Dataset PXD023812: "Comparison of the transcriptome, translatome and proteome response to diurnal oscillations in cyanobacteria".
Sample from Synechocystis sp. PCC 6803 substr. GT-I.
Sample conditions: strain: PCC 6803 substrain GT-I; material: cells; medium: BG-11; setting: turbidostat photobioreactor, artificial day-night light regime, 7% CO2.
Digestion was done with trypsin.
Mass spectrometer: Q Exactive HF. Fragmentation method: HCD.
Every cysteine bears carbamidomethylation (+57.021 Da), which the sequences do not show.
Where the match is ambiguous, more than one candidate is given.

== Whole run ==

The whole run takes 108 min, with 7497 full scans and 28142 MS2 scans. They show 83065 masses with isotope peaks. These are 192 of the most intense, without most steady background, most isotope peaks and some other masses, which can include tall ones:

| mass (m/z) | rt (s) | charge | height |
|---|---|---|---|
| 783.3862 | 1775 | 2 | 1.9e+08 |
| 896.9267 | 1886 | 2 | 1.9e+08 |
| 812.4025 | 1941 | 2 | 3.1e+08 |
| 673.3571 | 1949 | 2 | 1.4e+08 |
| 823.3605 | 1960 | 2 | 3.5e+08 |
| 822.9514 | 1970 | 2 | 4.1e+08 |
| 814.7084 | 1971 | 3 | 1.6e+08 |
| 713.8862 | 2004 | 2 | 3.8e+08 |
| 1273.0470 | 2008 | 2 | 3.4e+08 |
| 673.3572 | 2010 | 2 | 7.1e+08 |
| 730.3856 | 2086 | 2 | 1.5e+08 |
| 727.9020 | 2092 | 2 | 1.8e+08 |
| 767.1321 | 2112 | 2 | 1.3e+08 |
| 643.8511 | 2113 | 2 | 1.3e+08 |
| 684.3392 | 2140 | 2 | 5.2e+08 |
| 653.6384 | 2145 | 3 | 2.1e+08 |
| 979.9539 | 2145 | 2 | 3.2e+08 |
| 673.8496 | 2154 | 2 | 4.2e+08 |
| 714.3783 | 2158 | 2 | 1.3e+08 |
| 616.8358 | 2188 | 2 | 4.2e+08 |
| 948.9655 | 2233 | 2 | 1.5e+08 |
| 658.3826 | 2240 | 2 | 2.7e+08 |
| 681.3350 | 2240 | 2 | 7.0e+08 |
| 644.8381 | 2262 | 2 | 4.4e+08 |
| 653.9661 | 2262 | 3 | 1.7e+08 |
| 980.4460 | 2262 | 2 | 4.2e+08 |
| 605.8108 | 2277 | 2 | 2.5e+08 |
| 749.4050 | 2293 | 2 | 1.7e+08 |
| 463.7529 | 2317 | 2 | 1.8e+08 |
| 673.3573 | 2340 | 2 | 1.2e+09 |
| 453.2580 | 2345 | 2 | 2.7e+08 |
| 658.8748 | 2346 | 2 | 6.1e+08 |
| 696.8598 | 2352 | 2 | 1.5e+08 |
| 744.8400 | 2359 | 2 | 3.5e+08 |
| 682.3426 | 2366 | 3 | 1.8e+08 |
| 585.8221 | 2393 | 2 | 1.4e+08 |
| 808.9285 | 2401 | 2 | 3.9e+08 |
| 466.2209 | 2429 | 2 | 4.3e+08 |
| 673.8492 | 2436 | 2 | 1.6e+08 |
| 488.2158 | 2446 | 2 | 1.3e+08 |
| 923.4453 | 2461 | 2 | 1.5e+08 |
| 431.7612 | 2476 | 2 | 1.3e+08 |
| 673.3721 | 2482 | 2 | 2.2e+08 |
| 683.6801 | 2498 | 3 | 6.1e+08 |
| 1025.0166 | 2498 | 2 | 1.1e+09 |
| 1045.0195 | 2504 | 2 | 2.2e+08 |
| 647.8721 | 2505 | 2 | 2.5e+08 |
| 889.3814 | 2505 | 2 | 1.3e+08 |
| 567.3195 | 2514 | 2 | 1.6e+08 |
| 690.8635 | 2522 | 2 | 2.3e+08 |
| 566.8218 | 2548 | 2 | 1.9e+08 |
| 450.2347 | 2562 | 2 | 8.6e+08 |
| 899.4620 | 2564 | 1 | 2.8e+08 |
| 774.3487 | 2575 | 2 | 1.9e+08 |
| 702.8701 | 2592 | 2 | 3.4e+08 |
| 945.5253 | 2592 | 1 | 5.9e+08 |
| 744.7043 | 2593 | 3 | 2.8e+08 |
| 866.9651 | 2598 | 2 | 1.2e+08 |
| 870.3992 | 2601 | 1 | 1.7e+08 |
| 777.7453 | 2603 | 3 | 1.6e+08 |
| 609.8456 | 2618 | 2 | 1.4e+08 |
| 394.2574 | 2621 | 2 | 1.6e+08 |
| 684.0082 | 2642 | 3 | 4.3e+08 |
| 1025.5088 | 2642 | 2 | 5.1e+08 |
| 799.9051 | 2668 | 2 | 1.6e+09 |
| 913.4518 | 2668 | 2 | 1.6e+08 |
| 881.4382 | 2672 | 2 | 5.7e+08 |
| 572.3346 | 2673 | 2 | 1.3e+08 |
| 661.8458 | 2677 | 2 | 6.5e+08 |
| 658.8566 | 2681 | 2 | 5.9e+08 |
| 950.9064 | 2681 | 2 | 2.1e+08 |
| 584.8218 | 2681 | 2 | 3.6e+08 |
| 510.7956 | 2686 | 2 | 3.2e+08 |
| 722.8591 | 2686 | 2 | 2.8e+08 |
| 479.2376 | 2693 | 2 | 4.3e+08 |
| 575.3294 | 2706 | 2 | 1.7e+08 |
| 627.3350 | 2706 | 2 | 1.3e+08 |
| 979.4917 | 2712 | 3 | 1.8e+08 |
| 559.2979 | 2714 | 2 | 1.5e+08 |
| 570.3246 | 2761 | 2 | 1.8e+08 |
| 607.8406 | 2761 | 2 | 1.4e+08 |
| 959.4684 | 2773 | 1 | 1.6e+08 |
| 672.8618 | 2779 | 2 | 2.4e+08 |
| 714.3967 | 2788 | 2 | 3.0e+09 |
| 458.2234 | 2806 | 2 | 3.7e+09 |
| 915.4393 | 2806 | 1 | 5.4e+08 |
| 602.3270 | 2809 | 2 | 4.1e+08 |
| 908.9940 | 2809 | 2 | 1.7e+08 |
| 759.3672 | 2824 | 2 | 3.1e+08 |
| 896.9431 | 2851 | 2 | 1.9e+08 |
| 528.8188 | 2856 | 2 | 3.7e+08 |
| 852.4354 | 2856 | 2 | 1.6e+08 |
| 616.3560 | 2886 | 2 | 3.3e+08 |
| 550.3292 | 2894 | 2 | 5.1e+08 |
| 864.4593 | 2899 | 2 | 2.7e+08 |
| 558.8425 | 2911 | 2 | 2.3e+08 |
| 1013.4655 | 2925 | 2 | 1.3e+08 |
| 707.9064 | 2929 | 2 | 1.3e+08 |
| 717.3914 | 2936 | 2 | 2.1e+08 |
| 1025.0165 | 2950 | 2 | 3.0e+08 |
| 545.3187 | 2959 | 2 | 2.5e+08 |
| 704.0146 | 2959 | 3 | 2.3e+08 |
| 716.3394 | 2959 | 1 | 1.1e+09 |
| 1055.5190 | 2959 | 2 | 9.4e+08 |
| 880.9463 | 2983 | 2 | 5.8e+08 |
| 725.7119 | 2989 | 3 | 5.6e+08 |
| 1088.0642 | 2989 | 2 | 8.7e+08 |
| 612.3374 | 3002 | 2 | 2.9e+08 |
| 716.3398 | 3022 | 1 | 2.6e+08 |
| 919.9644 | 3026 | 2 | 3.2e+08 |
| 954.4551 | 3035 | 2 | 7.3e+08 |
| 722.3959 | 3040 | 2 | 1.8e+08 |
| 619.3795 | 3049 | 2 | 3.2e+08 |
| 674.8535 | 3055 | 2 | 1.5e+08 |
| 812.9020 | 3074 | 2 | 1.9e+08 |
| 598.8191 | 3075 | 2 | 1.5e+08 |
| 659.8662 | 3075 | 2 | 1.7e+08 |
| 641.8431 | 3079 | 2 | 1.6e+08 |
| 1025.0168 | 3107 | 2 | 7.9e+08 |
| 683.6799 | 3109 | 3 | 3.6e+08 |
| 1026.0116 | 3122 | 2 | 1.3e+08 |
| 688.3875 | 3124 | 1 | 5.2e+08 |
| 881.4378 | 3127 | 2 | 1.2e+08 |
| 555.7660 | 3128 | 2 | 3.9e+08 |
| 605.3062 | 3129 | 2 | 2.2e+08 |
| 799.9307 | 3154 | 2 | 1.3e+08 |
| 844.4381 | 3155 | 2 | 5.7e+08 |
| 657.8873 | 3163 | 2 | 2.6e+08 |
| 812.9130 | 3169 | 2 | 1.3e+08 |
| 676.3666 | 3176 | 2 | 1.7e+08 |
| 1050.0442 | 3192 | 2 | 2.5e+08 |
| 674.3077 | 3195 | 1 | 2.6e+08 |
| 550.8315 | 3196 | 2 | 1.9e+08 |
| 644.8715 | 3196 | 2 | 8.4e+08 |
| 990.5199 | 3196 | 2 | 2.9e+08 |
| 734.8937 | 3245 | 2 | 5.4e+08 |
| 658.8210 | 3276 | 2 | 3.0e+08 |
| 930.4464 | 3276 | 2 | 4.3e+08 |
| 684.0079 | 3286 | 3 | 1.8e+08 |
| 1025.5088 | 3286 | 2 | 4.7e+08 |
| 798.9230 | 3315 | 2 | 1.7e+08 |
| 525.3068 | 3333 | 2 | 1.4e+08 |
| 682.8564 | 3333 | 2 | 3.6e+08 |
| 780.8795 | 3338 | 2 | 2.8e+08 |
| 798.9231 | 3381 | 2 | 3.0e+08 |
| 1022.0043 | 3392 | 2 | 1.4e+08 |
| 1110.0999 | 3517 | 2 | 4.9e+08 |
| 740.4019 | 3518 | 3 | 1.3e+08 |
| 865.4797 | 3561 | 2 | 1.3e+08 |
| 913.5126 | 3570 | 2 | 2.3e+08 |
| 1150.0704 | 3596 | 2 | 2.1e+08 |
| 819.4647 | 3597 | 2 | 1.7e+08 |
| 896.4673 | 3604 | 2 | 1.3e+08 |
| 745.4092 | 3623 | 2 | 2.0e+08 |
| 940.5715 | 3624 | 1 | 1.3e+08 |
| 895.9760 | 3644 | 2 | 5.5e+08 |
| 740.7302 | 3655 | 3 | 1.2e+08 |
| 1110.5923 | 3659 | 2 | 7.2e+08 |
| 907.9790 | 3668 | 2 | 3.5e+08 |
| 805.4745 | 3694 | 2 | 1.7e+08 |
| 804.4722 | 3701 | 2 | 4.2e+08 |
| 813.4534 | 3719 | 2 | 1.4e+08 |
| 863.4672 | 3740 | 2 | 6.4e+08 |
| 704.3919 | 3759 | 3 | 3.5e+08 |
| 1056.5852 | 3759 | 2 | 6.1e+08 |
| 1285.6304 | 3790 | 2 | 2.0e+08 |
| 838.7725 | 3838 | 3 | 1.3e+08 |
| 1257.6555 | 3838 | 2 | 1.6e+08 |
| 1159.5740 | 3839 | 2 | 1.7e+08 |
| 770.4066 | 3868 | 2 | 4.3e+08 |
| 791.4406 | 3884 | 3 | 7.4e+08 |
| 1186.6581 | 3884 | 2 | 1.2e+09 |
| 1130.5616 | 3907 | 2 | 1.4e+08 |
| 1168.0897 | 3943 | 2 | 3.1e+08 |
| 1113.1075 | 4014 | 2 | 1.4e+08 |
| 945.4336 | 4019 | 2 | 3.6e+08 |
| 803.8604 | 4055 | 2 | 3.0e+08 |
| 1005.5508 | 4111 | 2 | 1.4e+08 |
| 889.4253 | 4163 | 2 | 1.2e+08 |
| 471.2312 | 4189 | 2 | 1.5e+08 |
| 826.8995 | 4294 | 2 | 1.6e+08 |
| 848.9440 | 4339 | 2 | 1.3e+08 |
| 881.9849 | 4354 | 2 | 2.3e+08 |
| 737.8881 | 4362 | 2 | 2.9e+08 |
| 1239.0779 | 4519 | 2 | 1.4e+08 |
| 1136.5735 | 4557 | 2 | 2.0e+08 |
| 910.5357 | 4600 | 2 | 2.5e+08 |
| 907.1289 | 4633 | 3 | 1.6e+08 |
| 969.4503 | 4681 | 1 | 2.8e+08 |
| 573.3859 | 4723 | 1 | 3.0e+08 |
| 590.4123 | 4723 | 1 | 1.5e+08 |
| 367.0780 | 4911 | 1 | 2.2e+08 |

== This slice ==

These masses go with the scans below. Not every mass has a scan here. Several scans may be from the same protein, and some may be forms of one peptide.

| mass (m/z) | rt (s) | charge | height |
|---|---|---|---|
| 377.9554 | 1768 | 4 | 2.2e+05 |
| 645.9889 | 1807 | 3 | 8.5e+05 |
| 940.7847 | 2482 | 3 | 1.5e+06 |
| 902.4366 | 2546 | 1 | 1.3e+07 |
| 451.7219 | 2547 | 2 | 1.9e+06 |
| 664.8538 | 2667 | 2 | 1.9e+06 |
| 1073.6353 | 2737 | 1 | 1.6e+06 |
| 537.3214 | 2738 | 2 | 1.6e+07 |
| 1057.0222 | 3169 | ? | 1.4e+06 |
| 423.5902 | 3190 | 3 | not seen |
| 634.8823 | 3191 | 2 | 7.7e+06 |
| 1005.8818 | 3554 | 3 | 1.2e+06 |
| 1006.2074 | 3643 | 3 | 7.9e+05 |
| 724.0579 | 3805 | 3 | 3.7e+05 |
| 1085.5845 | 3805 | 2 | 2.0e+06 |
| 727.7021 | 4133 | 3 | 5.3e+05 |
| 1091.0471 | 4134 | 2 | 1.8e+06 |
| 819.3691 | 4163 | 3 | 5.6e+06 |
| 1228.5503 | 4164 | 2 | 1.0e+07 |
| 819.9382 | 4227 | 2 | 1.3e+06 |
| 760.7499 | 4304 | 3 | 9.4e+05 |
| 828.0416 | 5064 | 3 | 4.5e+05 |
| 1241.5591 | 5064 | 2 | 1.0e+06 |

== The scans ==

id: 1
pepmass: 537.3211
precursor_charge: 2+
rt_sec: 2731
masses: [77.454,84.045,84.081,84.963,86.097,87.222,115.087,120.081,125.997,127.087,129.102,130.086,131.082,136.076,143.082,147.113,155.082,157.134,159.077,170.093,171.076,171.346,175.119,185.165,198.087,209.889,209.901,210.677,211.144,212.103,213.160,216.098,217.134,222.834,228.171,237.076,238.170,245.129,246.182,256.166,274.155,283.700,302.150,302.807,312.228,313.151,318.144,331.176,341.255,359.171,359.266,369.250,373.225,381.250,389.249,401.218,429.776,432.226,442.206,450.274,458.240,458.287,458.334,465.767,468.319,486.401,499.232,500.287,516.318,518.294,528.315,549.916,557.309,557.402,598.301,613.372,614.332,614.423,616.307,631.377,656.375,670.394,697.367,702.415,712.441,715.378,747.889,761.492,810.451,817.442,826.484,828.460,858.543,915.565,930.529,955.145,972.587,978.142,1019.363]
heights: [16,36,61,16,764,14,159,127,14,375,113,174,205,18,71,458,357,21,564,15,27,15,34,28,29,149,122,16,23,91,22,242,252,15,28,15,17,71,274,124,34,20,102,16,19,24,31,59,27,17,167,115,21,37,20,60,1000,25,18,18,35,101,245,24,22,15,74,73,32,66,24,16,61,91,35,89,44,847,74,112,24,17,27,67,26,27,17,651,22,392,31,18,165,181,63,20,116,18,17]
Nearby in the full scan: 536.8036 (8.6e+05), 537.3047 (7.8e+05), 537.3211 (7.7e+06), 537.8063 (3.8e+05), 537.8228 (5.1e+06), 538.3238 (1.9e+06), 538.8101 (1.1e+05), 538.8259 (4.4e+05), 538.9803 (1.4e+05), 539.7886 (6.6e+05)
Assignment: TGGPFGVVIVK (prob. 0.99)
Annotation:
* 84.081 = immonium K-NH3
* 86.097 = immonium L/I
* 120.081 = immonium F
* 127.087 = GP-CO internal
* 129.102 = y1-H2O
* 130.086 = y1-NH3
* 131.082 = a2
* 147.113 = y1
* 155.082 = GP internal
* 159.077 = b2
* 185.165 = VI-CO internal
* 198.087 = b3-H2O
* 212.103 = GGP internal
* 213.160 = VI internal
* 216.098 = b3
* 217.134 = PF-CO internal
* 228.171 = y2-H2O
* 245.129 = PF internal
* 246.182 = y2
* 256.166 = GVV internal
* 302.150 = GPF internal
* 312.228 = VVI internal
* 313.151 = b4
* 341.255 = y3-H2O
* 359.171 = GGPF internal
* 359.266 = y3
* 369.250 = GVVI internal
* 381.250 = y7^2
* 401.218 = PFGV internal
* 429.776 = y8^2
* 442.206 = b5-H2O
* 458.287 = y9^2
* 458.334 = y4
* 499.232 = b6-H2O
* 500.287 = PFGVV internal
* 528.315 = parent-H2O^2
* 557.402 = y5
* 598.301 = b7-H2O
* 613.372 = PFGVVI internal
* 614.423 = y6
* 616.307 = b7
* 697.367 = b8-H2O
* 715.378 = b8
* 761.492 = y7
* 810.451 = b9-H2O
* 828.460 = b9
* 858.543 = y8
* 915.565 = y9
* 972.587 = y10

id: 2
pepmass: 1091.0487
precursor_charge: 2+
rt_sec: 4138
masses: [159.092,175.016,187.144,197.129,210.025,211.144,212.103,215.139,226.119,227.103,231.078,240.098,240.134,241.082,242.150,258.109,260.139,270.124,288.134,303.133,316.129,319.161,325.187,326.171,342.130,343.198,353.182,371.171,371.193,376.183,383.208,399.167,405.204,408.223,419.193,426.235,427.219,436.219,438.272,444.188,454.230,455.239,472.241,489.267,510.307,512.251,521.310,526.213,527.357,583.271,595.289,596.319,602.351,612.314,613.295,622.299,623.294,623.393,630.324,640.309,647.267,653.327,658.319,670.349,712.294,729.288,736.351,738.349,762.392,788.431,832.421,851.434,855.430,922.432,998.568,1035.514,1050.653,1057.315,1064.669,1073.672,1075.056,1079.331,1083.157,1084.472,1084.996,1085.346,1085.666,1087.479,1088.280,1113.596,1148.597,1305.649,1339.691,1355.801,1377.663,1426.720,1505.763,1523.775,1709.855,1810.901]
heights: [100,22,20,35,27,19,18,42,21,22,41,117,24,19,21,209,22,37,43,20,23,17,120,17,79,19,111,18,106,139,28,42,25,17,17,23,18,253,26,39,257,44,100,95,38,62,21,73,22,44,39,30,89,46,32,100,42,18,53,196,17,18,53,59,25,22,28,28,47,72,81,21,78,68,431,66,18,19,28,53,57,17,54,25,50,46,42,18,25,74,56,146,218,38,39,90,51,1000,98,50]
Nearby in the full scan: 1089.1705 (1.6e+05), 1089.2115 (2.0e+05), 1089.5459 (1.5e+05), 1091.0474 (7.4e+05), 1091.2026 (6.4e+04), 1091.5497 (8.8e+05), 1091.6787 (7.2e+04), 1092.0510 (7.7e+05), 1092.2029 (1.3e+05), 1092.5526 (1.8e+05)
Assignment: EQLTWPSPEDPLWIIGGDK (prob. 0.99)
Annotation:
* 159.092 = immonium W
* 187.144 = LT-CO internal
* 197.129 = LT-H2O internal
* 211.144 = PL internal
* 215.139 = LT internal
* 227.103 = PE internal
* 240.098 = b2-H2O
* 241.082 = b2-NH3
* 242.150 = QL internal
* 258.109 = b2
* 260.139 = TW-CO internal
* 270.124 = TW-H2O internal
* 288.134 = TW internal
* 319.161 = y3
* 326.171 = DPL internal
* 342.130 = PED internal
* 343.198 = a3
* 353.182 = b3-H2O
* 371.171 = WPS internal
* 371.193 = b3
* 376.183 = y4
* 454.230 = b4-H2O
* 472.241 = b4
* 489.267 = y5
* 510.307 = PLWI internal
* 512.251 = DPLW internal
* 526.213 = PSPED internal
* 602.351 = y6
* 623.393 = PLWII internal
* 630.324 = a5
* 640.309 = b5-H2O
* 658.319 = b5
* 670.349 = y12^2
* 738.349 = b6-NH3
* 762.392 = y14^2
* 788.431 = y7
* 855.430 = y15^2
* 922.432 = b8-NH3
* 998.568 = y9
* 1113.596 = y10
* 1339.691 = y12
* 1426.720 = y13
* 1505.763 = y14-H2O
* 1523.775 = y14
* 1709.855 = y15
* 1810.901 = y16

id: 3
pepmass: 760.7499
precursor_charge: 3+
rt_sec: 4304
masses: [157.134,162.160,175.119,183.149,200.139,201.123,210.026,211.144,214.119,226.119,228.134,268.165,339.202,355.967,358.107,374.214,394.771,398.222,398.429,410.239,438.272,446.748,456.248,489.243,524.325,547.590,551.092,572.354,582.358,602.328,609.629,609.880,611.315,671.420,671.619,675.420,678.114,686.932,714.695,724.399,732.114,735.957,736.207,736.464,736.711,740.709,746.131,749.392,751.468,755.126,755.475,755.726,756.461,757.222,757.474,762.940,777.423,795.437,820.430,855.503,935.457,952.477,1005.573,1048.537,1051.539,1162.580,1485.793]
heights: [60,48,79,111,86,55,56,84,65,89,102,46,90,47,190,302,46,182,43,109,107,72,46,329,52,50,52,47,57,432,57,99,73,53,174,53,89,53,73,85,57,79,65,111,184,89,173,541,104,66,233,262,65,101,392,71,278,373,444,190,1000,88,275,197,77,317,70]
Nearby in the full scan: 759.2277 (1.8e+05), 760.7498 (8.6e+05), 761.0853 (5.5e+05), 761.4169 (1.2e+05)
Assignment: LAGGSPQLAPLLNLDAFIDQAR (prob. 0.99)
Annotation:
* 157.134 = a2
* 175.119 = y1
* 183.149 = PL-CO internal
* 200.139 = LN-CO internal
* 211.144 = PL internal
* 226.119 = PQ internal
* 228.134 = LN internal
* 339.202 = PQL internal
* 374.214 = y3
* 410.239 = PQLA internal
* 438.272 = PLLN internal
* 456.248 = LNLD internal
* 489.243 = y4
* 602.328 = y5
* 611.315 = b7
* 724.399 = b8
* 749.392 = y6
* 777.423 = b9-H2O
* 795.437 = b9
* 820.430 = y7
* 935.457 = y8
* 1005.573 = b11
* 1048.537 = y9
* 1162.580 = y10
* 1485.793 = y13

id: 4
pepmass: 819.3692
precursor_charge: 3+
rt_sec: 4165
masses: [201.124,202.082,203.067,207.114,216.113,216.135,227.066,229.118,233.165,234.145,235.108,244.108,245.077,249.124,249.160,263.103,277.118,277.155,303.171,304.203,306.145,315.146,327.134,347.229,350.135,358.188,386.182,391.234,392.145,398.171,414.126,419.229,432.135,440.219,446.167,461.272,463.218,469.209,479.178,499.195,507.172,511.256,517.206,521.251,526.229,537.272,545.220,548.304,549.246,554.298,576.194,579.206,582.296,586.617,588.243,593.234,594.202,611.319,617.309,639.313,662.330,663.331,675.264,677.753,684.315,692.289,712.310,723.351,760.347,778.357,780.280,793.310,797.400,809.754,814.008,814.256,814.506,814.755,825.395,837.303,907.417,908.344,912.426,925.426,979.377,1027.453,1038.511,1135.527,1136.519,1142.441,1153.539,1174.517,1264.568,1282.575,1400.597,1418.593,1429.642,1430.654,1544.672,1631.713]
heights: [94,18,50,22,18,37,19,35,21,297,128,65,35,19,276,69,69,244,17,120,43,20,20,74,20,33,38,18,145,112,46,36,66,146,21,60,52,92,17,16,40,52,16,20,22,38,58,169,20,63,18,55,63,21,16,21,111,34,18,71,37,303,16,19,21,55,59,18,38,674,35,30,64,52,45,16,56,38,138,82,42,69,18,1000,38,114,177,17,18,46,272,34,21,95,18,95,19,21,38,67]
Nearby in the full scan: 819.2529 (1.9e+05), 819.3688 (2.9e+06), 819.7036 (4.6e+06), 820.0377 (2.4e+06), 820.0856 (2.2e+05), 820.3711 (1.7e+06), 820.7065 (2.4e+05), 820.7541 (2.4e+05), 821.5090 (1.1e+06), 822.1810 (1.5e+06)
Assignment: IYYAAGWSDFEDLFDDSNISK (prob. 0.99)
Annotation:
* 201.124 = IS internal
* 202.082 = SN internal
* 203.067 = SD internal
* 207.114 = YA-CO internal
* 216.113 = GW-CO internal
* 216.135 = y2-H2O
* 227.066 = ED-H2O internal
* 229.118 = DL internal
* 234.145 = y2
* 235.108 = YA internal
* 244.108 = GW internal
* 245.077 = ED internal
* 249.124 = FE-CO internal
* 249.160 = a2
* 263.103 = DF internal
* 277.118 = FE internal
* 277.155 = b2
* 306.145 = YAA internal
* 315.146 = AGW internal
* 327.134 = YY internal
* 347.229 = y3
* 350.135 = SDF internal
* 386.182 = AAGW internal
* 392.145 = DFE internal
* 398.171 = YYA internal
* 432.135 = DDSN internal
* 440.219 = b3
* 446.167 = GWSD internal
* 461.272 = y4
* 463.218 = y8^2
* 469.209 = YYAA internal
* 479.178 = SDFE internal
* 507.172 = DFED internal
* 511.256 = b4
* 548.304 = y5
* 554.298 = a5
* 582.296 = b5
* 611.319 = a6
* 639.313 = b6
* 663.331 = y6
* 760.347 = y7-H2O
* 778.357 = y7
* 797.400 = a7
* 825.395 = b7
* 907.417 = y8-H2O
* 912.426 = b8
* 925.426 = y8
* 1027.453 = b9
* 1038.511 = y9
* 1135.527 = y10-H2O
* 1136.519 = y10-NH3
* 1153.539 = y10
* 1174.517 = b10
* 1264.568 = y11-H2O
* 1282.575 = y11
* 1418.593 = b12
* 1429.642 = y12
* 1430.654 = y12 M+1
* 1544.672 = y13
* 1631.713 = y14

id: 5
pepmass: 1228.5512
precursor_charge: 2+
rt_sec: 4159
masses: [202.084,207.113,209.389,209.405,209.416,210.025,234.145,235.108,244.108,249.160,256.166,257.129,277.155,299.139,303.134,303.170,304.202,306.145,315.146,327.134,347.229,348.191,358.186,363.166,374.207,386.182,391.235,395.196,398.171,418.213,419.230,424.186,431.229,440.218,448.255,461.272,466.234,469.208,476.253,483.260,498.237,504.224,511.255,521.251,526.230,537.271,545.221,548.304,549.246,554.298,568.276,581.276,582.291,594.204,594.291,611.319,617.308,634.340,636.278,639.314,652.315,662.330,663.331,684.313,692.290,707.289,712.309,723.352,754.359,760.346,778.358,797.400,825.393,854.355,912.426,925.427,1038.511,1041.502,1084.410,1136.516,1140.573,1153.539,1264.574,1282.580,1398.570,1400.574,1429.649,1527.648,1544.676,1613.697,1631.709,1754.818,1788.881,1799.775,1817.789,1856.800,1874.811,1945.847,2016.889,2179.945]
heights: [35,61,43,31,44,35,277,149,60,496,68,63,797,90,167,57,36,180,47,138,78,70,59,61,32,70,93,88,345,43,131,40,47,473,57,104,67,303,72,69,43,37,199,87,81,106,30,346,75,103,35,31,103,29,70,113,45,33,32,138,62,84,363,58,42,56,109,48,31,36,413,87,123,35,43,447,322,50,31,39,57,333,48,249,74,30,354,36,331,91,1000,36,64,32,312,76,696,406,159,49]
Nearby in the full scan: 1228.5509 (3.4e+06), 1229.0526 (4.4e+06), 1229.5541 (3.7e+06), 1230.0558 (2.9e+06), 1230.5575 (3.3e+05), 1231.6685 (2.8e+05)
The same neutral mass as scan 4, at another charge and at about the same time. Recurring here: scan 4's y7, y8, y9, y10, y11, y12, y13 and y14.
Assignment: IYYAAGWSDFEDLFDDSNISK (prob. 0.99)
Annotation:
* 202.084 = SN internal
* 207.113 = YA-CO internal
* 234.145 = y2
* 235.108 = YA internal
* 244.108 = GW internal
* 249.160 = a2
* 277.155 = b2
* 299.139 = YY-CO internal
* 306.145 = YAA internal
* 315.146 = AGW internal
* 327.134 = YY internal
* 347.229 = y3
* 363.166 = YAAG internal
* 386.182 = AAGW internal
* 398.171 = YYA internal
* 440.218 = b3
* 461.272 = y4
* 469.208 = YYAA internal
* 483.260 = a4
* 511.255 = b4
* 548.304 = y5
* 554.298 = a5
* 582.291 = b5
* 611.319 = a6
* 639.314 = b6
* 663.331 = y6
* 760.346 = y7-H2O
* 778.358 = y7
* 797.400 = a7
* 825.393 = b7
* 912.426 = b8
* 925.427 = y8
* 1038.511 = y9
* 1136.516 = y10-NH3
* 1153.539 = y10
* 1264.574 = y11-H2O
* 1282.580 = y11
* 1400.574 = b12-H2O
* 1429.649 = y12
* 1527.648 = y13-NH3
* 1544.676 = y13
* 1613.697 = y14-H2O
* 1631.709 = y14
* 1799.775 = y15-H2O
* 1817.789 = y15
* 1856.800 = y16-H2O
* 1874.811 = y16
* 1945.847 = y17
* 2016.889 = y18
* 2179.945 = y19

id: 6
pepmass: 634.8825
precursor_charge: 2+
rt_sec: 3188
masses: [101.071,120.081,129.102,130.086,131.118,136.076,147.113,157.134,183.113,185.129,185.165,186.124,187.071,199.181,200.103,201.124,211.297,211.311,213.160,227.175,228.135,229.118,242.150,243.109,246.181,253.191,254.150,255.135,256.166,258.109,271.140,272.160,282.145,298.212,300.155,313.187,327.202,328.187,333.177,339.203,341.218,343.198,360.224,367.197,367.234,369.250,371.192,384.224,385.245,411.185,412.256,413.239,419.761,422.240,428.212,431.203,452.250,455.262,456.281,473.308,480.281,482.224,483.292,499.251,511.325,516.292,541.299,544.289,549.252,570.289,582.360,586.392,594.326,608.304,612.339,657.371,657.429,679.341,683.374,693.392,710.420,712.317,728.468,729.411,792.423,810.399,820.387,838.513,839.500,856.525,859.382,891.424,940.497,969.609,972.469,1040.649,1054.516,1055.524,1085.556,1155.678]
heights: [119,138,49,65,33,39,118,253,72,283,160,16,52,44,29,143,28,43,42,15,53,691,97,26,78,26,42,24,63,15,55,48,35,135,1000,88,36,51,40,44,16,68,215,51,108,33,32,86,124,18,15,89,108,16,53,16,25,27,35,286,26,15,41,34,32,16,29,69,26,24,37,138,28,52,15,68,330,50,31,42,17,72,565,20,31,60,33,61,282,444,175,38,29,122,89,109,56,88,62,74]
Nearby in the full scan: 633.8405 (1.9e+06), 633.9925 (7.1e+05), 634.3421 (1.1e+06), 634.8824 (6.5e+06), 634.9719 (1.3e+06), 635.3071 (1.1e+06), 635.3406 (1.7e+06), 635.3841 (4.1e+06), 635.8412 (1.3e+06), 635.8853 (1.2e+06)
Assignment: LDALQAAILNVK (prob. 0.99)
Annotation:
* 101.071 = immonium Q
* 129.102 = y1-H2O
* 130.086 = y1-NH3
* 147.113 = y1
* 187.071 = DA internal
* 199.181 = IL-CO internal
* 200.103 = QA internal
* 201.124 = a2
* 227.175 = IL internal
* 228.135 = LN internal
* 229.118 = b2
* 242.150 = LQ internal
* 246.181 = y2
* 256.166 = AAI internal
* 271.140 = QAA internal
* 272.160 = a3
* 282.145 = b3-H2O
* 300.155 = b3
* 313.187 = ALQ internal
* 327.202 = LNV internal
* 341.218 = ILN internal
* 343.198 = y3-NH3
* 360.224 = y3
* 369.250 = AAIL internal
* 384.224 = ALQA internal
* 385.245 = a4
* 412.256 = AILN internal
* 413.239 = b4
* 428.212 = DALQ internal
* 456.281 = y4-NH3
* 473.308 = y4
* 541.299 = b5
* 586.392 = y5
* 594.326 = b6-H2O
* 612.339 = b6
* 657.429 = y6
* 683.374 = b7
* 728.468 = y7
* 839.500 = y8-NH3
* 856.525 = y8
* 969.609 = y9
* 1040.649 = y10
* 1155.678 = y11
Probably co-isolated: IALLFYTDGEK (2+), giving b2 185.129, b3 298.212, y3 333.177, y5 549.252, y6 712.317, y7 859.382, y8 972.469, y9 1085.556

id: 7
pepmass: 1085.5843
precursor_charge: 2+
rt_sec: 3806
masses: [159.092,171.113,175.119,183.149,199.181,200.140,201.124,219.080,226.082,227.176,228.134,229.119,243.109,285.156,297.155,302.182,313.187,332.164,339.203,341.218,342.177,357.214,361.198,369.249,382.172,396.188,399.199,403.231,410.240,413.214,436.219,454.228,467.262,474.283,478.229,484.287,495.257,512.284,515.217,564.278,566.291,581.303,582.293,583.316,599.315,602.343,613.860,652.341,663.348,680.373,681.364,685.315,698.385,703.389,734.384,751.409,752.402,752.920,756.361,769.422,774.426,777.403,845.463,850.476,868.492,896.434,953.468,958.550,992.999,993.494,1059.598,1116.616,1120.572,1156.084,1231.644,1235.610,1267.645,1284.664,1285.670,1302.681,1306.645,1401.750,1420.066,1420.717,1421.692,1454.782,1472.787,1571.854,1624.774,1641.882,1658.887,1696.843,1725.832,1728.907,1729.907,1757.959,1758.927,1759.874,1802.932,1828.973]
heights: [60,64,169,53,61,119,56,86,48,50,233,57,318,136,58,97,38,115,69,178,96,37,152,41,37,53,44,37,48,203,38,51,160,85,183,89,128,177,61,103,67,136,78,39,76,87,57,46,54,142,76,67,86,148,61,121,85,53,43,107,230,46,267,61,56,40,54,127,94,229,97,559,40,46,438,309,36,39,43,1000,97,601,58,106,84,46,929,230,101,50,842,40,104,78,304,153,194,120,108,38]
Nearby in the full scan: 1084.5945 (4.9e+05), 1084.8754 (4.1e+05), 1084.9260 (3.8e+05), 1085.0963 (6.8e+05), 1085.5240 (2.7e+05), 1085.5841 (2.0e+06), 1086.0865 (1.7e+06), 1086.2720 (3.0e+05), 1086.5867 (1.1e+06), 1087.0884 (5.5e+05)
Assignment: GLNQVSVAVADGTLAATQIWR (prob. 0.99)
Annotation:
* 159.092 = immonium W
* 171.113 = b2
* 175.119 = y1
* 200.140 = LN-CO internal
* 228.134 = LN internal
* 243.109 = NQ internal
* 285.156 = b3
* 341.218 = VAVA internal
* 342.177 = NQV internal
* 357.214 = VSVA internal
* 361.198 = y2
* 396.188 = b4-NH3
* 413.214 = b4
* 474.283 = y3
* 484.287 = a5
* 495.257 = b5-NH3
* 512.284 = b5
* 581.303 = b6-H2O
* 582.293 = b6-NH3
* 599.315 = b6
* 602.343 = y4
* 680.373 = b7-H2O
* 698.385 = b7
* 703.389 = y5
* 751.409 = b8-H2O
* 769.422 = b8
* 774.426 = y6
* 845.463 = y7
* 850.476 = b9-H2O
* 868.492 = b9
* 958.550 = y8
* 1059.598 = y9
* 1116.616 = y10
* 1231.644 = y11
* 1284.664 = y12-H2O
* 1285.670 = y12-H2O M+1
* 1302.681 = y12
* 1401.750 = y13
* 1454.782 = y14-H2O
* 1472.787 = y14
* 1571.854 = y15
* 1658.887 = y16
* 1757.959 = y17

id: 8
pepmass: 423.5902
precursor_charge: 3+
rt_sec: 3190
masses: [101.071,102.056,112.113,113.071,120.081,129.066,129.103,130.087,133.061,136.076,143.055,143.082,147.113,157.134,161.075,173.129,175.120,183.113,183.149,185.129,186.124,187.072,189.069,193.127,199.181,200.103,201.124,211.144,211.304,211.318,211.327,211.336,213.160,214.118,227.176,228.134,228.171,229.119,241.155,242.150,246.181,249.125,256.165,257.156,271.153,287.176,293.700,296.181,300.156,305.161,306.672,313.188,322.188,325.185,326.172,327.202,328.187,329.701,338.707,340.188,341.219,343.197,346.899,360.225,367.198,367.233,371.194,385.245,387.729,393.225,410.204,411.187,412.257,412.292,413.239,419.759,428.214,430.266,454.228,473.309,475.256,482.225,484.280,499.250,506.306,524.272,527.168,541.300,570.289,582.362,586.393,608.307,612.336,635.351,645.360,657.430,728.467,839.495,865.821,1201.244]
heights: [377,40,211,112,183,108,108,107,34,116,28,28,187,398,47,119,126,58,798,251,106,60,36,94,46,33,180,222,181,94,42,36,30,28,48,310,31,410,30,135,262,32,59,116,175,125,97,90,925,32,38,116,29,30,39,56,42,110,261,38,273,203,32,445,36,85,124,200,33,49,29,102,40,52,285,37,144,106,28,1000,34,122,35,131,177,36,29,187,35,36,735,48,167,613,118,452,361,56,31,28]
Same neutral mass as scan 6, at another charge and at about the same time. The peaks in common include scan 6's b6, y1, y2, y3, y4, y5, y6 and y7.
Assignment: LDALQAAILNVK (prob. 0.99)
Annotation:
* 101.071 = immonium Q
* 129.103 = y1-H2O
* 130.087 = y1-NH3
* 143.082 = AA internal
* 147.113 = y1
* 157.134 = AL-CO internal
* 185.129 = AL internal
* 186.124 = NV-CO internal
* 187.072 = DA internal
* 199.181 = IL-CO internal
* 200.103 = QA internal
* 201.124 = a2
* 214.118 = NV internal
* 227.176 = IL internal
* 228.134 = LN internal
* 228.171 = y2-H2O
* 229.119 = b2
* 242.150 = LQ internal
* 246.181 = y2
* 256.165 = AAI internal
* 293.700 = y5^2
* 300.156 = b3
* 313.188 = ALQ internal
* 327.202 = LNV internal
* 341.219 = ILN internal
* 343.197 = y3-NH3
* 360.225 = y3
* 385.245 = a4
* 412.257 = AILN internal
* 413.239 = b4
* 428.214 = DALQ internal
* 473.309 = y4
* 524.272 = b5-NH3
* 541.300 = b5
* 586.393 = y5
* 612.336 = b6
* 657.430 = y6
* 728.467 = y7
* 839.495 = y8-NH3

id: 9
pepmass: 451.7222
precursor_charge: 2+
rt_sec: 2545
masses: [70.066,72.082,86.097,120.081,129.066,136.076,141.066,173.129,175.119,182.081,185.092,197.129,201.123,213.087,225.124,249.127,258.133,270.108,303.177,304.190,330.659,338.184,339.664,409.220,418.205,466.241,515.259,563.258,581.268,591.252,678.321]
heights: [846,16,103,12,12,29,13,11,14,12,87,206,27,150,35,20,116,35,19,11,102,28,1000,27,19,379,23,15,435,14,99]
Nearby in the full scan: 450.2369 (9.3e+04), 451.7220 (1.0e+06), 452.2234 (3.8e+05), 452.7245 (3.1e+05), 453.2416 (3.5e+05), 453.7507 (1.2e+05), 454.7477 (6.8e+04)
Assignment: (pyro)-QLPDGARY (prob. 0.99)
Annotation:
* 70.066 = immonium P
* 86.097 = immonium L/I
* 129.066 = GA internal
* 136.076 = immonium Y
* 182.081 = y1
* 185.092 = PD-CO internal
* 197.129 = a2
* 213.087 = PD internal
* 225.124 = b2
* 270.108 = PDG internal
* 330.659 = y6-H2O^2
* 338.184 = y2
* 339.664 = y6^2
* 409.220 = y3
* 466.241 = y4
* 563.258 = y5-H2O
* 581.268 = y5
* 678.321 = y6

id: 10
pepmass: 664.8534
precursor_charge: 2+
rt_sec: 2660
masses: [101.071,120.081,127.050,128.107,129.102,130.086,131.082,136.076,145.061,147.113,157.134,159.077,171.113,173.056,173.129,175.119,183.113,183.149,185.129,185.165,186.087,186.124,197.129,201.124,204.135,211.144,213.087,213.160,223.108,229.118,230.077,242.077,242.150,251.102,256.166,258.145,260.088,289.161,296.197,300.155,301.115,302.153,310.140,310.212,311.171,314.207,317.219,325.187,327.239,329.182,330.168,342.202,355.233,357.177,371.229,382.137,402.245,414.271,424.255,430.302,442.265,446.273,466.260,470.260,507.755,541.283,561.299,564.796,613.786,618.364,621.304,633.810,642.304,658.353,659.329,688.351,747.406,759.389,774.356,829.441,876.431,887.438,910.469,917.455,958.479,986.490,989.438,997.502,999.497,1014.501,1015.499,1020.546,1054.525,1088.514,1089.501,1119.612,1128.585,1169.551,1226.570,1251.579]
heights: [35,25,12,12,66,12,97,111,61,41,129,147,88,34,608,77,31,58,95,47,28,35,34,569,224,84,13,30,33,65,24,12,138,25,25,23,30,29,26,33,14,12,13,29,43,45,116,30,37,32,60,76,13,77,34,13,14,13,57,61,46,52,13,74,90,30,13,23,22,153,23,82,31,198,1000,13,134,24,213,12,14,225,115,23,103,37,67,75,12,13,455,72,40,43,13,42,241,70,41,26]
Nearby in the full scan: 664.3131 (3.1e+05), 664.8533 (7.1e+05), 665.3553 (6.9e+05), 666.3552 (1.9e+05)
Assignment: TVIGALDPCLNR (prob. 0.99)
Annotation:
* 157.134 = AL-CO internal
* 171.113 = IG internal
* 173.129 = a2
* 175.119 = y1
* 183.113 = b2-H2O
* 185.129 = AL internal
* 185.165 = VI-CO internal
* 201.124 = b2
* 213.087 = DP internal
* 213.160 = VI internal
* 229.118 = LD internal
* 242.150 = IGA internal
* 289.161 = y2
* 296.197 = b3-H2O
* 300.155 = ALD internal
* 314.207 = b3
* 355.233 = IGAL internal
* 357.177 = GALD internal
* 371.229 = b4
* 402.245 = y3
* 414.271 = a5
* 424.255 = b5-H2O
* 442.265 = b5
* 564.796 = y10^2
* 642.304 = y5-NH3
* 659.329 = y5
* 774.356 = y6
* 887.438 = y7
* 958.479 = y8
* 1015.499 = y9
* 1128.585 = y10

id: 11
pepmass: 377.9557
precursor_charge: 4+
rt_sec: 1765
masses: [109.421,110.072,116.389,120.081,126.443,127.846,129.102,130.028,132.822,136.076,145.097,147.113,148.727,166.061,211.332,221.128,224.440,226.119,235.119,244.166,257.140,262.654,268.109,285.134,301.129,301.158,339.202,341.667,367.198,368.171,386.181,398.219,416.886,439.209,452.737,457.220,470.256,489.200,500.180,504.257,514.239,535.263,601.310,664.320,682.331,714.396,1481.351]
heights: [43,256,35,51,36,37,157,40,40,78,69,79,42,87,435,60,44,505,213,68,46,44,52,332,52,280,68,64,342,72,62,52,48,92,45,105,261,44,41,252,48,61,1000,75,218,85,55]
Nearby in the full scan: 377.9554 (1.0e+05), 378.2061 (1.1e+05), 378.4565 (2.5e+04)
Assignment: IFHTAPQIPHYGK (prob. 0.99)
Annotation:
* 110.072 = immonium H
* 120.081 = immonium F
* 129.102 = y1-H2O
* 136.076 = immonium Y
* 147.113 = y1
* 226.119 = PQ internal
* 235.119 = PH internal
* 257.140 = FH-CO internal
* 285.134 = FH internal
* 301.129 = HY internal
* 301.158 = y5^2
* 339.202 = PQI internal
* 367.198 = y3
* 368.171 = FHT-H2O internal
* 386.181 = FHT internal
* 398.219 = b3
* 416.886 = y11^3
* 457.220 = FHTA internal
* 470.256 = y8^2
* 504.257 = y4
* 601.310 = y5
* 714.396 = y6

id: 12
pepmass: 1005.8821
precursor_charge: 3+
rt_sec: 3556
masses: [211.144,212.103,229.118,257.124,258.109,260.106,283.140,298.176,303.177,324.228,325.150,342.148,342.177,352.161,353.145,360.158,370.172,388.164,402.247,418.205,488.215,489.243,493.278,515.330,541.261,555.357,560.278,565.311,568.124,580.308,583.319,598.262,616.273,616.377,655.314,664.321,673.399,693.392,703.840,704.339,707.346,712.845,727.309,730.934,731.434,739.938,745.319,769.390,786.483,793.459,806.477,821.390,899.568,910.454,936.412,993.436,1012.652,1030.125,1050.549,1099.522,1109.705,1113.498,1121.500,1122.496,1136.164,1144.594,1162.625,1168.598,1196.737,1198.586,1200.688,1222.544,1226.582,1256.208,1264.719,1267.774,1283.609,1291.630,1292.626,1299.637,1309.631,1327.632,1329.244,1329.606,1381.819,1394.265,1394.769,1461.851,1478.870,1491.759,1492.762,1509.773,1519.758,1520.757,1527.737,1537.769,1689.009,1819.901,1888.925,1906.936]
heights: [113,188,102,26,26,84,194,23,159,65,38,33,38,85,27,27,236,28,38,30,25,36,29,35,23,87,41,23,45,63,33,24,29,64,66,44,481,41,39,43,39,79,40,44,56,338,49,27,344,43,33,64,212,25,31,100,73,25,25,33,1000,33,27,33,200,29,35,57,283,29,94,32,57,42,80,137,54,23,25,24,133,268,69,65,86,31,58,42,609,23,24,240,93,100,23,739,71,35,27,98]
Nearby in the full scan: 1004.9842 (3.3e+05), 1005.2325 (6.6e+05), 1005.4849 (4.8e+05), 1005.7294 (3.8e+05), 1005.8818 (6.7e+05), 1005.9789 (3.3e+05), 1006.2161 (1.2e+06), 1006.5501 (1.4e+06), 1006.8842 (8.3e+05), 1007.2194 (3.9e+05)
Assignment: EVMQQEPDRITPIPNASPLLLGTINLR (prob. 0.99)
Annotation:
* 211.144 = PI internal
* 212.103 = PN internal
* 229.118 = b2
* 257.124 = QQ internal
* 258.109 = QE internal
* 260.106 = MQ internal
* 283.140 = PNA internal
* 298.176 = SPL internal
* 324.228 = PLL internal
* 342.148 = b3-H2O
* 360.158 = b3
* 370.172 = PNAS internal
* 388.164 = MQQ internal
* 402.247 = y3
* 488.215 = b4
* 493.278 = PIPNA internal
* 515.330 = y4
* 555.357 = y10^2
* 580.308 = PIPNAS internal
* 583.319 = PDRIT internal
* 598.262 = b5-H2O
* 616.273 = b5
* 616.377 = y5
* 655.314 = b11-H2O^2
* 664.321 = b11^2
* 673.399 = y6
* 703.840 = b12-H2O^2
* 704.339 = b12-NH3^2
* 712.845 = b12^2
* 727.309 = b6-H2O
* 730.934 = y14-H2O^2
* 731.434 = y14-H2O^2 M+1
* 739.938 = y14^2
* 745.319 = b6
* 769.390 = b13^2
* 786.483 = y7
* 899.568 = y8
* 910.454 = b16^2
* 1012.652 = y9
* 1030.125 = y19^2
* 1109.705 = y10
* 1113.498 = b9
* 1136.164 = y21^2
* 1196.737 = y11
* 1198.586 = a10
* 1200.688 = y22^2
* 1226.582 = b10
* 1256.208 = y23-NH3^2
* 1264.719 = y23^2
* 1267.774 = y12
* 1299.637 = a11
* 1309.631 = b11-H2O
* 1327.632 = b11
* 1381.819 = y13
* 1394.265 = y25^2
* 1394.769 = y25^2 M+1
* 1461.851 = y14-NH3
* 1478.870 = y14
* 1509.773 = a13
* 1519.758 = b13-H2O
* 1520.757 = b13-H2O M+1
* 1537.769 = b13
* 1689.009 = y16
* 1819.901 = b16
* 1888.925 = b17-H2O
* 1906.936 = b17

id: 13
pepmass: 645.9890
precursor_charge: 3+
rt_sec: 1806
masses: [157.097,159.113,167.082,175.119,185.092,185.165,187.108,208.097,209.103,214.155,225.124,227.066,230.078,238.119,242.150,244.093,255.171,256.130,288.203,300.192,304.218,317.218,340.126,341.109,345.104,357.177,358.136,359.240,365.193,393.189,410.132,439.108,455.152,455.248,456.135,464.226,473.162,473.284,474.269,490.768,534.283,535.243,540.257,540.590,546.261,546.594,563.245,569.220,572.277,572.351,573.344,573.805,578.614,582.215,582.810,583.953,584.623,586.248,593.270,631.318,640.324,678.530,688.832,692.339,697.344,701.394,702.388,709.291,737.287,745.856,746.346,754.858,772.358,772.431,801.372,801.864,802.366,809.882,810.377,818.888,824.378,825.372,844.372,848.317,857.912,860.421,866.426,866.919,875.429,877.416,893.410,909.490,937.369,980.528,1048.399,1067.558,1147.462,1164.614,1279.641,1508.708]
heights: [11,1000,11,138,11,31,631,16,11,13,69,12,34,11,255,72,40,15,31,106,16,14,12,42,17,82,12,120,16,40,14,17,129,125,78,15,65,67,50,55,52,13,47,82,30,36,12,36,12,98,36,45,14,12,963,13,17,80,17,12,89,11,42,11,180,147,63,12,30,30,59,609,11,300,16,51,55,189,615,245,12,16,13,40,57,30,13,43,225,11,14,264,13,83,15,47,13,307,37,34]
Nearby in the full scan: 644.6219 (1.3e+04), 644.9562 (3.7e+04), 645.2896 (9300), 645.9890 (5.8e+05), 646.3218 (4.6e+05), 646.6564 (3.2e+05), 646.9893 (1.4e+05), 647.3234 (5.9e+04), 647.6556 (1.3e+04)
Assignment: SVIQDNDPSAHAEVNAIR (prob. 0.99)
Annotation:
* 157.097 = PS-CO internal
* 159.113 = a2
* 167.082 = PS-H2O internal
* 175.119 = y1
* 185.092 = PS internal
* 187.108 = b2
* 209.103 = AH internal
* 214.155 = IQ-CO internal
* 230.078 = DN internal
* 238.119 = PSA-H2O internal
* 242.150 = IQ internal
* 244.093 = QD internal
* 256.130 = PSA internal
* 288.203 = y2
* 300.192 = b3
* 345.104 = DND internal
* 357.177 = IQD internal
* 358.136 = QDN internal
* 359.240 = y3
* 393.189 = PSAH internal
* 455.248 = y8^2
* 464.226 = PSAHA internal
* 473.162 = QDND internal
* 473.284 = y4
* 490.768 = y9^2
* 534.283 = y10^2
* 546.261 = y15^3
* 546.594 = y15^3 M+1
* 572.351 = y5
* 573.805 = y11-H2O^2
* 582.810 = y11^2
* 583.953 = y16^3
* 593.270 = PSAHAE internal
* 631.318 = y12-H2O^2
* 640.324 = y12^2
* 688.832 = y13-NH3^2
* 697.344 = y13^2
* 701.394 = y6
* 745.856 = y14-H2O^2
* 746.346 = y14-NH3^2
* 754.858 = y14^2
* 772.431 = y7
* 809.882 = y15-H2O^2
* 810.377 = y15-NH3^2
* 818.888 = y15^2
* 866.426 = y16-H2O^2
* 866.919 = y16-NH3^2
* 875.429 = y16^2
* 909.490 = y8
* 980.528 = y9
* 1067.558 = y10
* 1164.614 = y11
* 1279.641 = y12
* 1508.708 = y14

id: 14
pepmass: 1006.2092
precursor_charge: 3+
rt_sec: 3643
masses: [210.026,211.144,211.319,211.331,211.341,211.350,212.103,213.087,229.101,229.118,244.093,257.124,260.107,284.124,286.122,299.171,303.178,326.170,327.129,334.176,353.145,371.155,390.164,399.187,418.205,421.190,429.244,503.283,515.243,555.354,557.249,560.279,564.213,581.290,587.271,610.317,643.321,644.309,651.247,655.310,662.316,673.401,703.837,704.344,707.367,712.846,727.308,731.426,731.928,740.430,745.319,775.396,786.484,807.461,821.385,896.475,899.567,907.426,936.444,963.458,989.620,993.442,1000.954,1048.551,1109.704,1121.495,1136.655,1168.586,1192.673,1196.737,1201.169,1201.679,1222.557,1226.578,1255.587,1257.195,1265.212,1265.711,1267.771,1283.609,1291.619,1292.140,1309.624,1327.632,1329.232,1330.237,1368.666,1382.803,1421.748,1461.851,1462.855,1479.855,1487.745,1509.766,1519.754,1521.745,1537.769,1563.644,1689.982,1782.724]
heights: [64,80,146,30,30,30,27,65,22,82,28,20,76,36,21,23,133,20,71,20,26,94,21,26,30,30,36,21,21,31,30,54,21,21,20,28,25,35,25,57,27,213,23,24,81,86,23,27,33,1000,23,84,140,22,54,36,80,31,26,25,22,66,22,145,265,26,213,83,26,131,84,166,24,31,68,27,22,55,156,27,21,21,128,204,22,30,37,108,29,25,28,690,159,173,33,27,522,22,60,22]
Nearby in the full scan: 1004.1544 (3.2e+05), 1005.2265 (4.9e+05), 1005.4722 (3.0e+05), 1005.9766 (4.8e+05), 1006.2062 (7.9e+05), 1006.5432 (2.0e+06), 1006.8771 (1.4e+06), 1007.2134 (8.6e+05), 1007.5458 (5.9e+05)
Relative to scan 12, this peptide measures about 0.98 Da heavier. Shared peaks include that scan's b13, y6, y7, y8, y10, y10^2, y11 and y12. Shifted by that mass, divided by the ion's charge: that scan's y13 to 1382.803, y14 to 1479.855, y14^2 to 740.430, y16 to 1689.982, y21^2 to 1136.655.
Assignment: EVMQQEPDRITPIPN(deam)ASPLLLGTINLR (prob. 0.98)
Annotation:
* 211.144 = PI internal
* 213.087 = PD internal
* 229.118 = b2
* 257.124 = QQ internal
* 260.107 = MQ internal
* 284.124 = PN(deam)A internal
* 326.170 = IPN(deam) internal
* 371.155 = PN(deam)AS internal
* 555.354 = y10^2
* 557.249 = b9^2
* 581.290 = PIPN(deam)AS internal
* 655.310 = b11-H2O^2
* 673.401 = y6
* 703.837 = b12-H2O^2
* 704.344 = b12-H2O^2 M+1
* 712.846 = b12^2
* 727.308 = b6-H2O
* 731.426 = y14-H2O^2
* 731.928 = y14-H2O^2 M+1
* 740.430 = y14^2
* 745.319 = b6
* 786.484 = y7
* 899.567 = y8
* 1109.704 = y10
* 1136.655 = y21^2
* 1192.673 = y22-NH3^2
* 1196.737 = y11
* 1201.169 = y22^2
* 1201.679 = y22^2 M+1
* 1226.578 = b10
* 1265.212 = y23^2
* 1265.711 = y23^2 M+1
* 1267.771 = y12
* 1309.624 = b11-H2O
* 1327.632 = b11
* 1329.232 = y24^2
* 1382.803 = y13
* 1421.748 = b26^2
* 1461.851 = y14-H2O
* 1462.855 = y14-H2O M+1
* 1479.855 = y14
* 1509.766 = a13
* 1519.754 = b13-H2O
* 1537.769 = b13
* 1689.982 = y16

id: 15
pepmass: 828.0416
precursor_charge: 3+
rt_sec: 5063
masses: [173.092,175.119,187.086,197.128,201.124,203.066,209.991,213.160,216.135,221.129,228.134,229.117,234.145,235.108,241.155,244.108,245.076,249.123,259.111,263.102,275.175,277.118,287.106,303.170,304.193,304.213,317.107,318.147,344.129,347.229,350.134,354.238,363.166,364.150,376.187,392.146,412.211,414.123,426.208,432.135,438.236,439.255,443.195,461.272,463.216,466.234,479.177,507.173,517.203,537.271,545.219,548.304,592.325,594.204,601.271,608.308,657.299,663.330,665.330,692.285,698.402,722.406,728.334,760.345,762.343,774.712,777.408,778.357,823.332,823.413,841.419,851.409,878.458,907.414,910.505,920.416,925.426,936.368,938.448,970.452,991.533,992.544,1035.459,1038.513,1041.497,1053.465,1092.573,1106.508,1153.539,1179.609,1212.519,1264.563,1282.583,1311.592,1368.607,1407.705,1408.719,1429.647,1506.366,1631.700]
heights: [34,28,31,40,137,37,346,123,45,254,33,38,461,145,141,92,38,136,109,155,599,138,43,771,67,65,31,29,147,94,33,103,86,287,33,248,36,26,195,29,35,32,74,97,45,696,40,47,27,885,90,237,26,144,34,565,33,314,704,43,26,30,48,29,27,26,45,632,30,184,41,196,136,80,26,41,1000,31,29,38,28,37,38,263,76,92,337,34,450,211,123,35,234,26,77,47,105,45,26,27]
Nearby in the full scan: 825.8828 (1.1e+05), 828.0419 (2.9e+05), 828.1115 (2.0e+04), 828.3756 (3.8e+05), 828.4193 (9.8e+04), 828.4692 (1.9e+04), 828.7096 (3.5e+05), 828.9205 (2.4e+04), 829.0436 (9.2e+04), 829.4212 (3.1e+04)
Relative to scan 5, the neutral mass is about 26.02 Da heavier. Shared peaks include scan 5's y6, y7, y8, y9, y10, y11, y12 and y14. Moved by the same mass: scan 5's b2 to 303.170, b3 to 466.234, b4 to 537.271, b5 to 608.308, b6 to 665.330.
Assignment: (+26)-IYYAAGWSDFEDLFDDSNISK (prob. 0.90)
Annotation:
* 201.124 = IS internal
* 203.066 = SD internal
* 216.135 = y2-H2O
* 228.134 = NI internal
* 229.117 = DL internal
* 234.145 = y2
* 235.108 = YA internal
* 244.108 = GW internal
* 245.076 = ED internal
* 249.123 = FE-CO internal
* 263.102 = DF internal
* 275.175 = a2
* 277.118 = FE internal
* 303.170 = b2
* 317.107 = DSN internal
* 347.229 = y3
* 350.134 = SDF internal
* 363.166 = YAAG internal
* 376.187 = DLF internal
* 392.146 = DFE internal
* 432.135 = DDSN internal
* 438.236 = a3
* 461.272 = y4
* 463.216 = y8^2
* 466.234 = b3
* 479.177 = SDFE internal
* 507.173 = DFED internal
* 537.271 = b4
* 548.304 = y5
* 608.308 = b5
* 663.330 = y6
* 665.330 = b6
* 760.345 = y7-H2O
* 778.357 = y7
* 823.413 = a7
* 851.409 = b7
* 907.414 = y8-H2O
* 925.426 = y8
* 938.448 = b8
* 1035.459 = b9-H2O
* 1038.513 = y9
* 1053.465 = b9
* 1153.539 = y10
* 1264.563 = y11-H2O
* 1282.583 = y11
* 1429.647 = y12
* 1631.700 = y14

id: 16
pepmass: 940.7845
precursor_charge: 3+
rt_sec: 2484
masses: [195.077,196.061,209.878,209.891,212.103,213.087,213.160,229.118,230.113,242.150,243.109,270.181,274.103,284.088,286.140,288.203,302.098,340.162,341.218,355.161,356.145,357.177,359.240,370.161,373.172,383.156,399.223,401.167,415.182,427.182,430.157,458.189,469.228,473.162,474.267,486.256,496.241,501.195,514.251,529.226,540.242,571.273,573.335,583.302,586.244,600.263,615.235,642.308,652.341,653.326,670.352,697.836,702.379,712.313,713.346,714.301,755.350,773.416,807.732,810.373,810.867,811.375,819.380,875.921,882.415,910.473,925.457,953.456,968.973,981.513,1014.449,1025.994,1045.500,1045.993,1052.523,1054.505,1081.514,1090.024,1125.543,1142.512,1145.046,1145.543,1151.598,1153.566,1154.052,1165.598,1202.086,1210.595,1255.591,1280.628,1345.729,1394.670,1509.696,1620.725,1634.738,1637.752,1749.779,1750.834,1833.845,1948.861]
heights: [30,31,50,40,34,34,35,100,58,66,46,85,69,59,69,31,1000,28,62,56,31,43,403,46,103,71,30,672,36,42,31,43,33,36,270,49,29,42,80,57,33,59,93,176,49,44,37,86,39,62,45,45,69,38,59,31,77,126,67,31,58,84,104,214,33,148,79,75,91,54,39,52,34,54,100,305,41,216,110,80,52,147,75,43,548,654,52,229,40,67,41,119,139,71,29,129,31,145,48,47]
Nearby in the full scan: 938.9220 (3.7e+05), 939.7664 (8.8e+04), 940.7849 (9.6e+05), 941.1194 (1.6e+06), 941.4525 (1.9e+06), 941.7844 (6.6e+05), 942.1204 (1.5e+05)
Assignment: DGEVIGAAGNSVIQDNDPSAHAEVN(deam)AIR (prob. 0.99)
Annotation:
* 213.087 = DP internal
* 213.160 = VI internal
* 229.118 = EV internal
* 242.150 = IQ internal
* 243.109 = AGN internal
* 270.181 = VIG internal
* 274.103 = a3
* 284.088 = b3-H2O
* 286.140 = GEV internal
* 288.203 = y2
* 302.098 = b3
* 341.218 = VIQ internal
* 357.177 = IQD internal
* 359.240 = y3
* 373.172 = a4
* 383.156 = b4-H2O
* 399.223 = GEVI internal
* 401.167 = b4
* 415.182 = AEVN(deam) internal
* 473.162 = QDND internal
* 474.267 = y4
* 486.256 = a5
* 496.241 = b5-H2O
* 514.251 = b5
* 571.273 = b6
* 573.335 = y5
* 583.302 = y11^2
* 642.308 = b7
* 697.836 = y13^2
* 702.379 = y6
* 713.346 = b8
* 755.350 = y14^2
* 773.416 = y7
* 810.373 = y15-H2O^2
* 810.867 = y15-NH3^2
* 811.375 = y15-NH3^2 M+1
* 819.380 = y15^2
* 875.921 = y16^2
* 910.473 = y8
* 925.457 = y17^2
* 968.973 = y18^2
* 981.513 = y9
* 1025.994 = y19^2
* 1045.500 = y20-H2O^2
* 1045.993 = y20-NH3^2
* 1054.505 = y20^2
* 1081.514 = y21-NH3^2
* 1090.024 = y21^2
* 1125.543 = y22^2
* 1145.046 = y23-H2O^2
* 1145.543 = y23-NH3^2
* 1154.052 = y23^2
* 1165.598 = y11
* 1202.086 = y24-NH3^2
* 1210.595 = y24^2
* 1280.628 = y12
* 1394.670 = y13
* 1509.696 = y14
* 1620.725 = y15-NH3
* 1637.752 = y15
* 1750.834 = y16

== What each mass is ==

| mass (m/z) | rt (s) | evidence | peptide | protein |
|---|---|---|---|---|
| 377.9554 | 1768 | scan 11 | IFHTAPQIPHYGK | slr0918 |
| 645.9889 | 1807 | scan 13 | SVIQDNDPSAHAEVNAIR | Sll0051 protein (Q55162) |
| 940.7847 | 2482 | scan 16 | DGEVIGAAGNSVIQDNDPSAHAEVN(deam)AIR | Sll0051 protein (Q55162) |
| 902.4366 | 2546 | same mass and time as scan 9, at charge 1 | (pyro)-QLPDGARY | Sll0051 protein (Q55162) |
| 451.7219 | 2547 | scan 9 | (pyro)-QLPDGARY | Sll0051 protein (Q55162) |
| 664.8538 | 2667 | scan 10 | TVIGALDPCLNR | Sll0148 protein (P74453) |
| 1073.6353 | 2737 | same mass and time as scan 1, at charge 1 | TGGPFGVVIVK | Sll0051 protein (Q55162) |
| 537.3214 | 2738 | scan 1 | TGGPFGVVIVK | Sll0051 protein (Q55162) |
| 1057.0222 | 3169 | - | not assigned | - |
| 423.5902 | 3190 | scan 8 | LDALQAAILNVK | degT |
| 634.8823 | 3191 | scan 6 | LDALQAAILNVK | degT |
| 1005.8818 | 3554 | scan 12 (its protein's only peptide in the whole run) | EVMQQEPDRITPIPNASPLLLGTINLR | Slr1043 protein (P73007) (rests on one peptide) |
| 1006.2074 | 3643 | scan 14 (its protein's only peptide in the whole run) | EVMQQEPDRITPIPN(deam)ASPLLLGTINLR | Slr1043 protein (P73007) (rests on one peptide) |
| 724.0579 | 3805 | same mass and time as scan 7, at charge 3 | GLNQVSVAVADGTLAATQIWR | Slr0600 protein (P74746) |
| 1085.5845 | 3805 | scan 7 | GLNQVSVAVADGTLAATQIWR | Slr0600 protein (P74746) |
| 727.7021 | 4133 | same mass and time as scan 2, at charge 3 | EQLTWPSPEDPLWIIGGDK | Sll0148 protein (P74453) |
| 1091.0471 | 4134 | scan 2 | EQLTWPSPEDPLWIIGGDK | Sll0148 protein (P74453) |
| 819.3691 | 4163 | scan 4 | IYYAAGWSDFEDLFDDSNISK | Sll0051 protein (Q55162) |
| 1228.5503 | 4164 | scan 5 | IYYAAGWSDFEDLFDDSNISK | Sll0051 protein (Q55162) |
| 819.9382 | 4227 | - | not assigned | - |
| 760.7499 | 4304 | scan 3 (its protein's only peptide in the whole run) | LAGGSPQLAPLLNLDAFIDQAR | Sll1280 protein (P73529) (rests on one peptide) |
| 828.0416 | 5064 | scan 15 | (+26)-IYYAAGWSDFEDLFDDSNISK | Sll0051 protein (Q55162) |
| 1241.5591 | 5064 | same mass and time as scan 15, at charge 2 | (+26)-IYYAAGWSDFEDLFDDSNISK | Sll0051 protein (Q55162) |

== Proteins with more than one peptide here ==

- Scans 1, 4, 5, 9, 13, 15 and 16: 5 peptides of Sll0051 protein (sll0051, Q55162). These scans cover residues 26-64, 102-122 and 152-159 of its 159 residues.
- Scans 2 and 10: 2 peptides of Sll0148 protein (sll0148, P74453). These scans cover residues 494-505 and 625-643 of its 735 residues.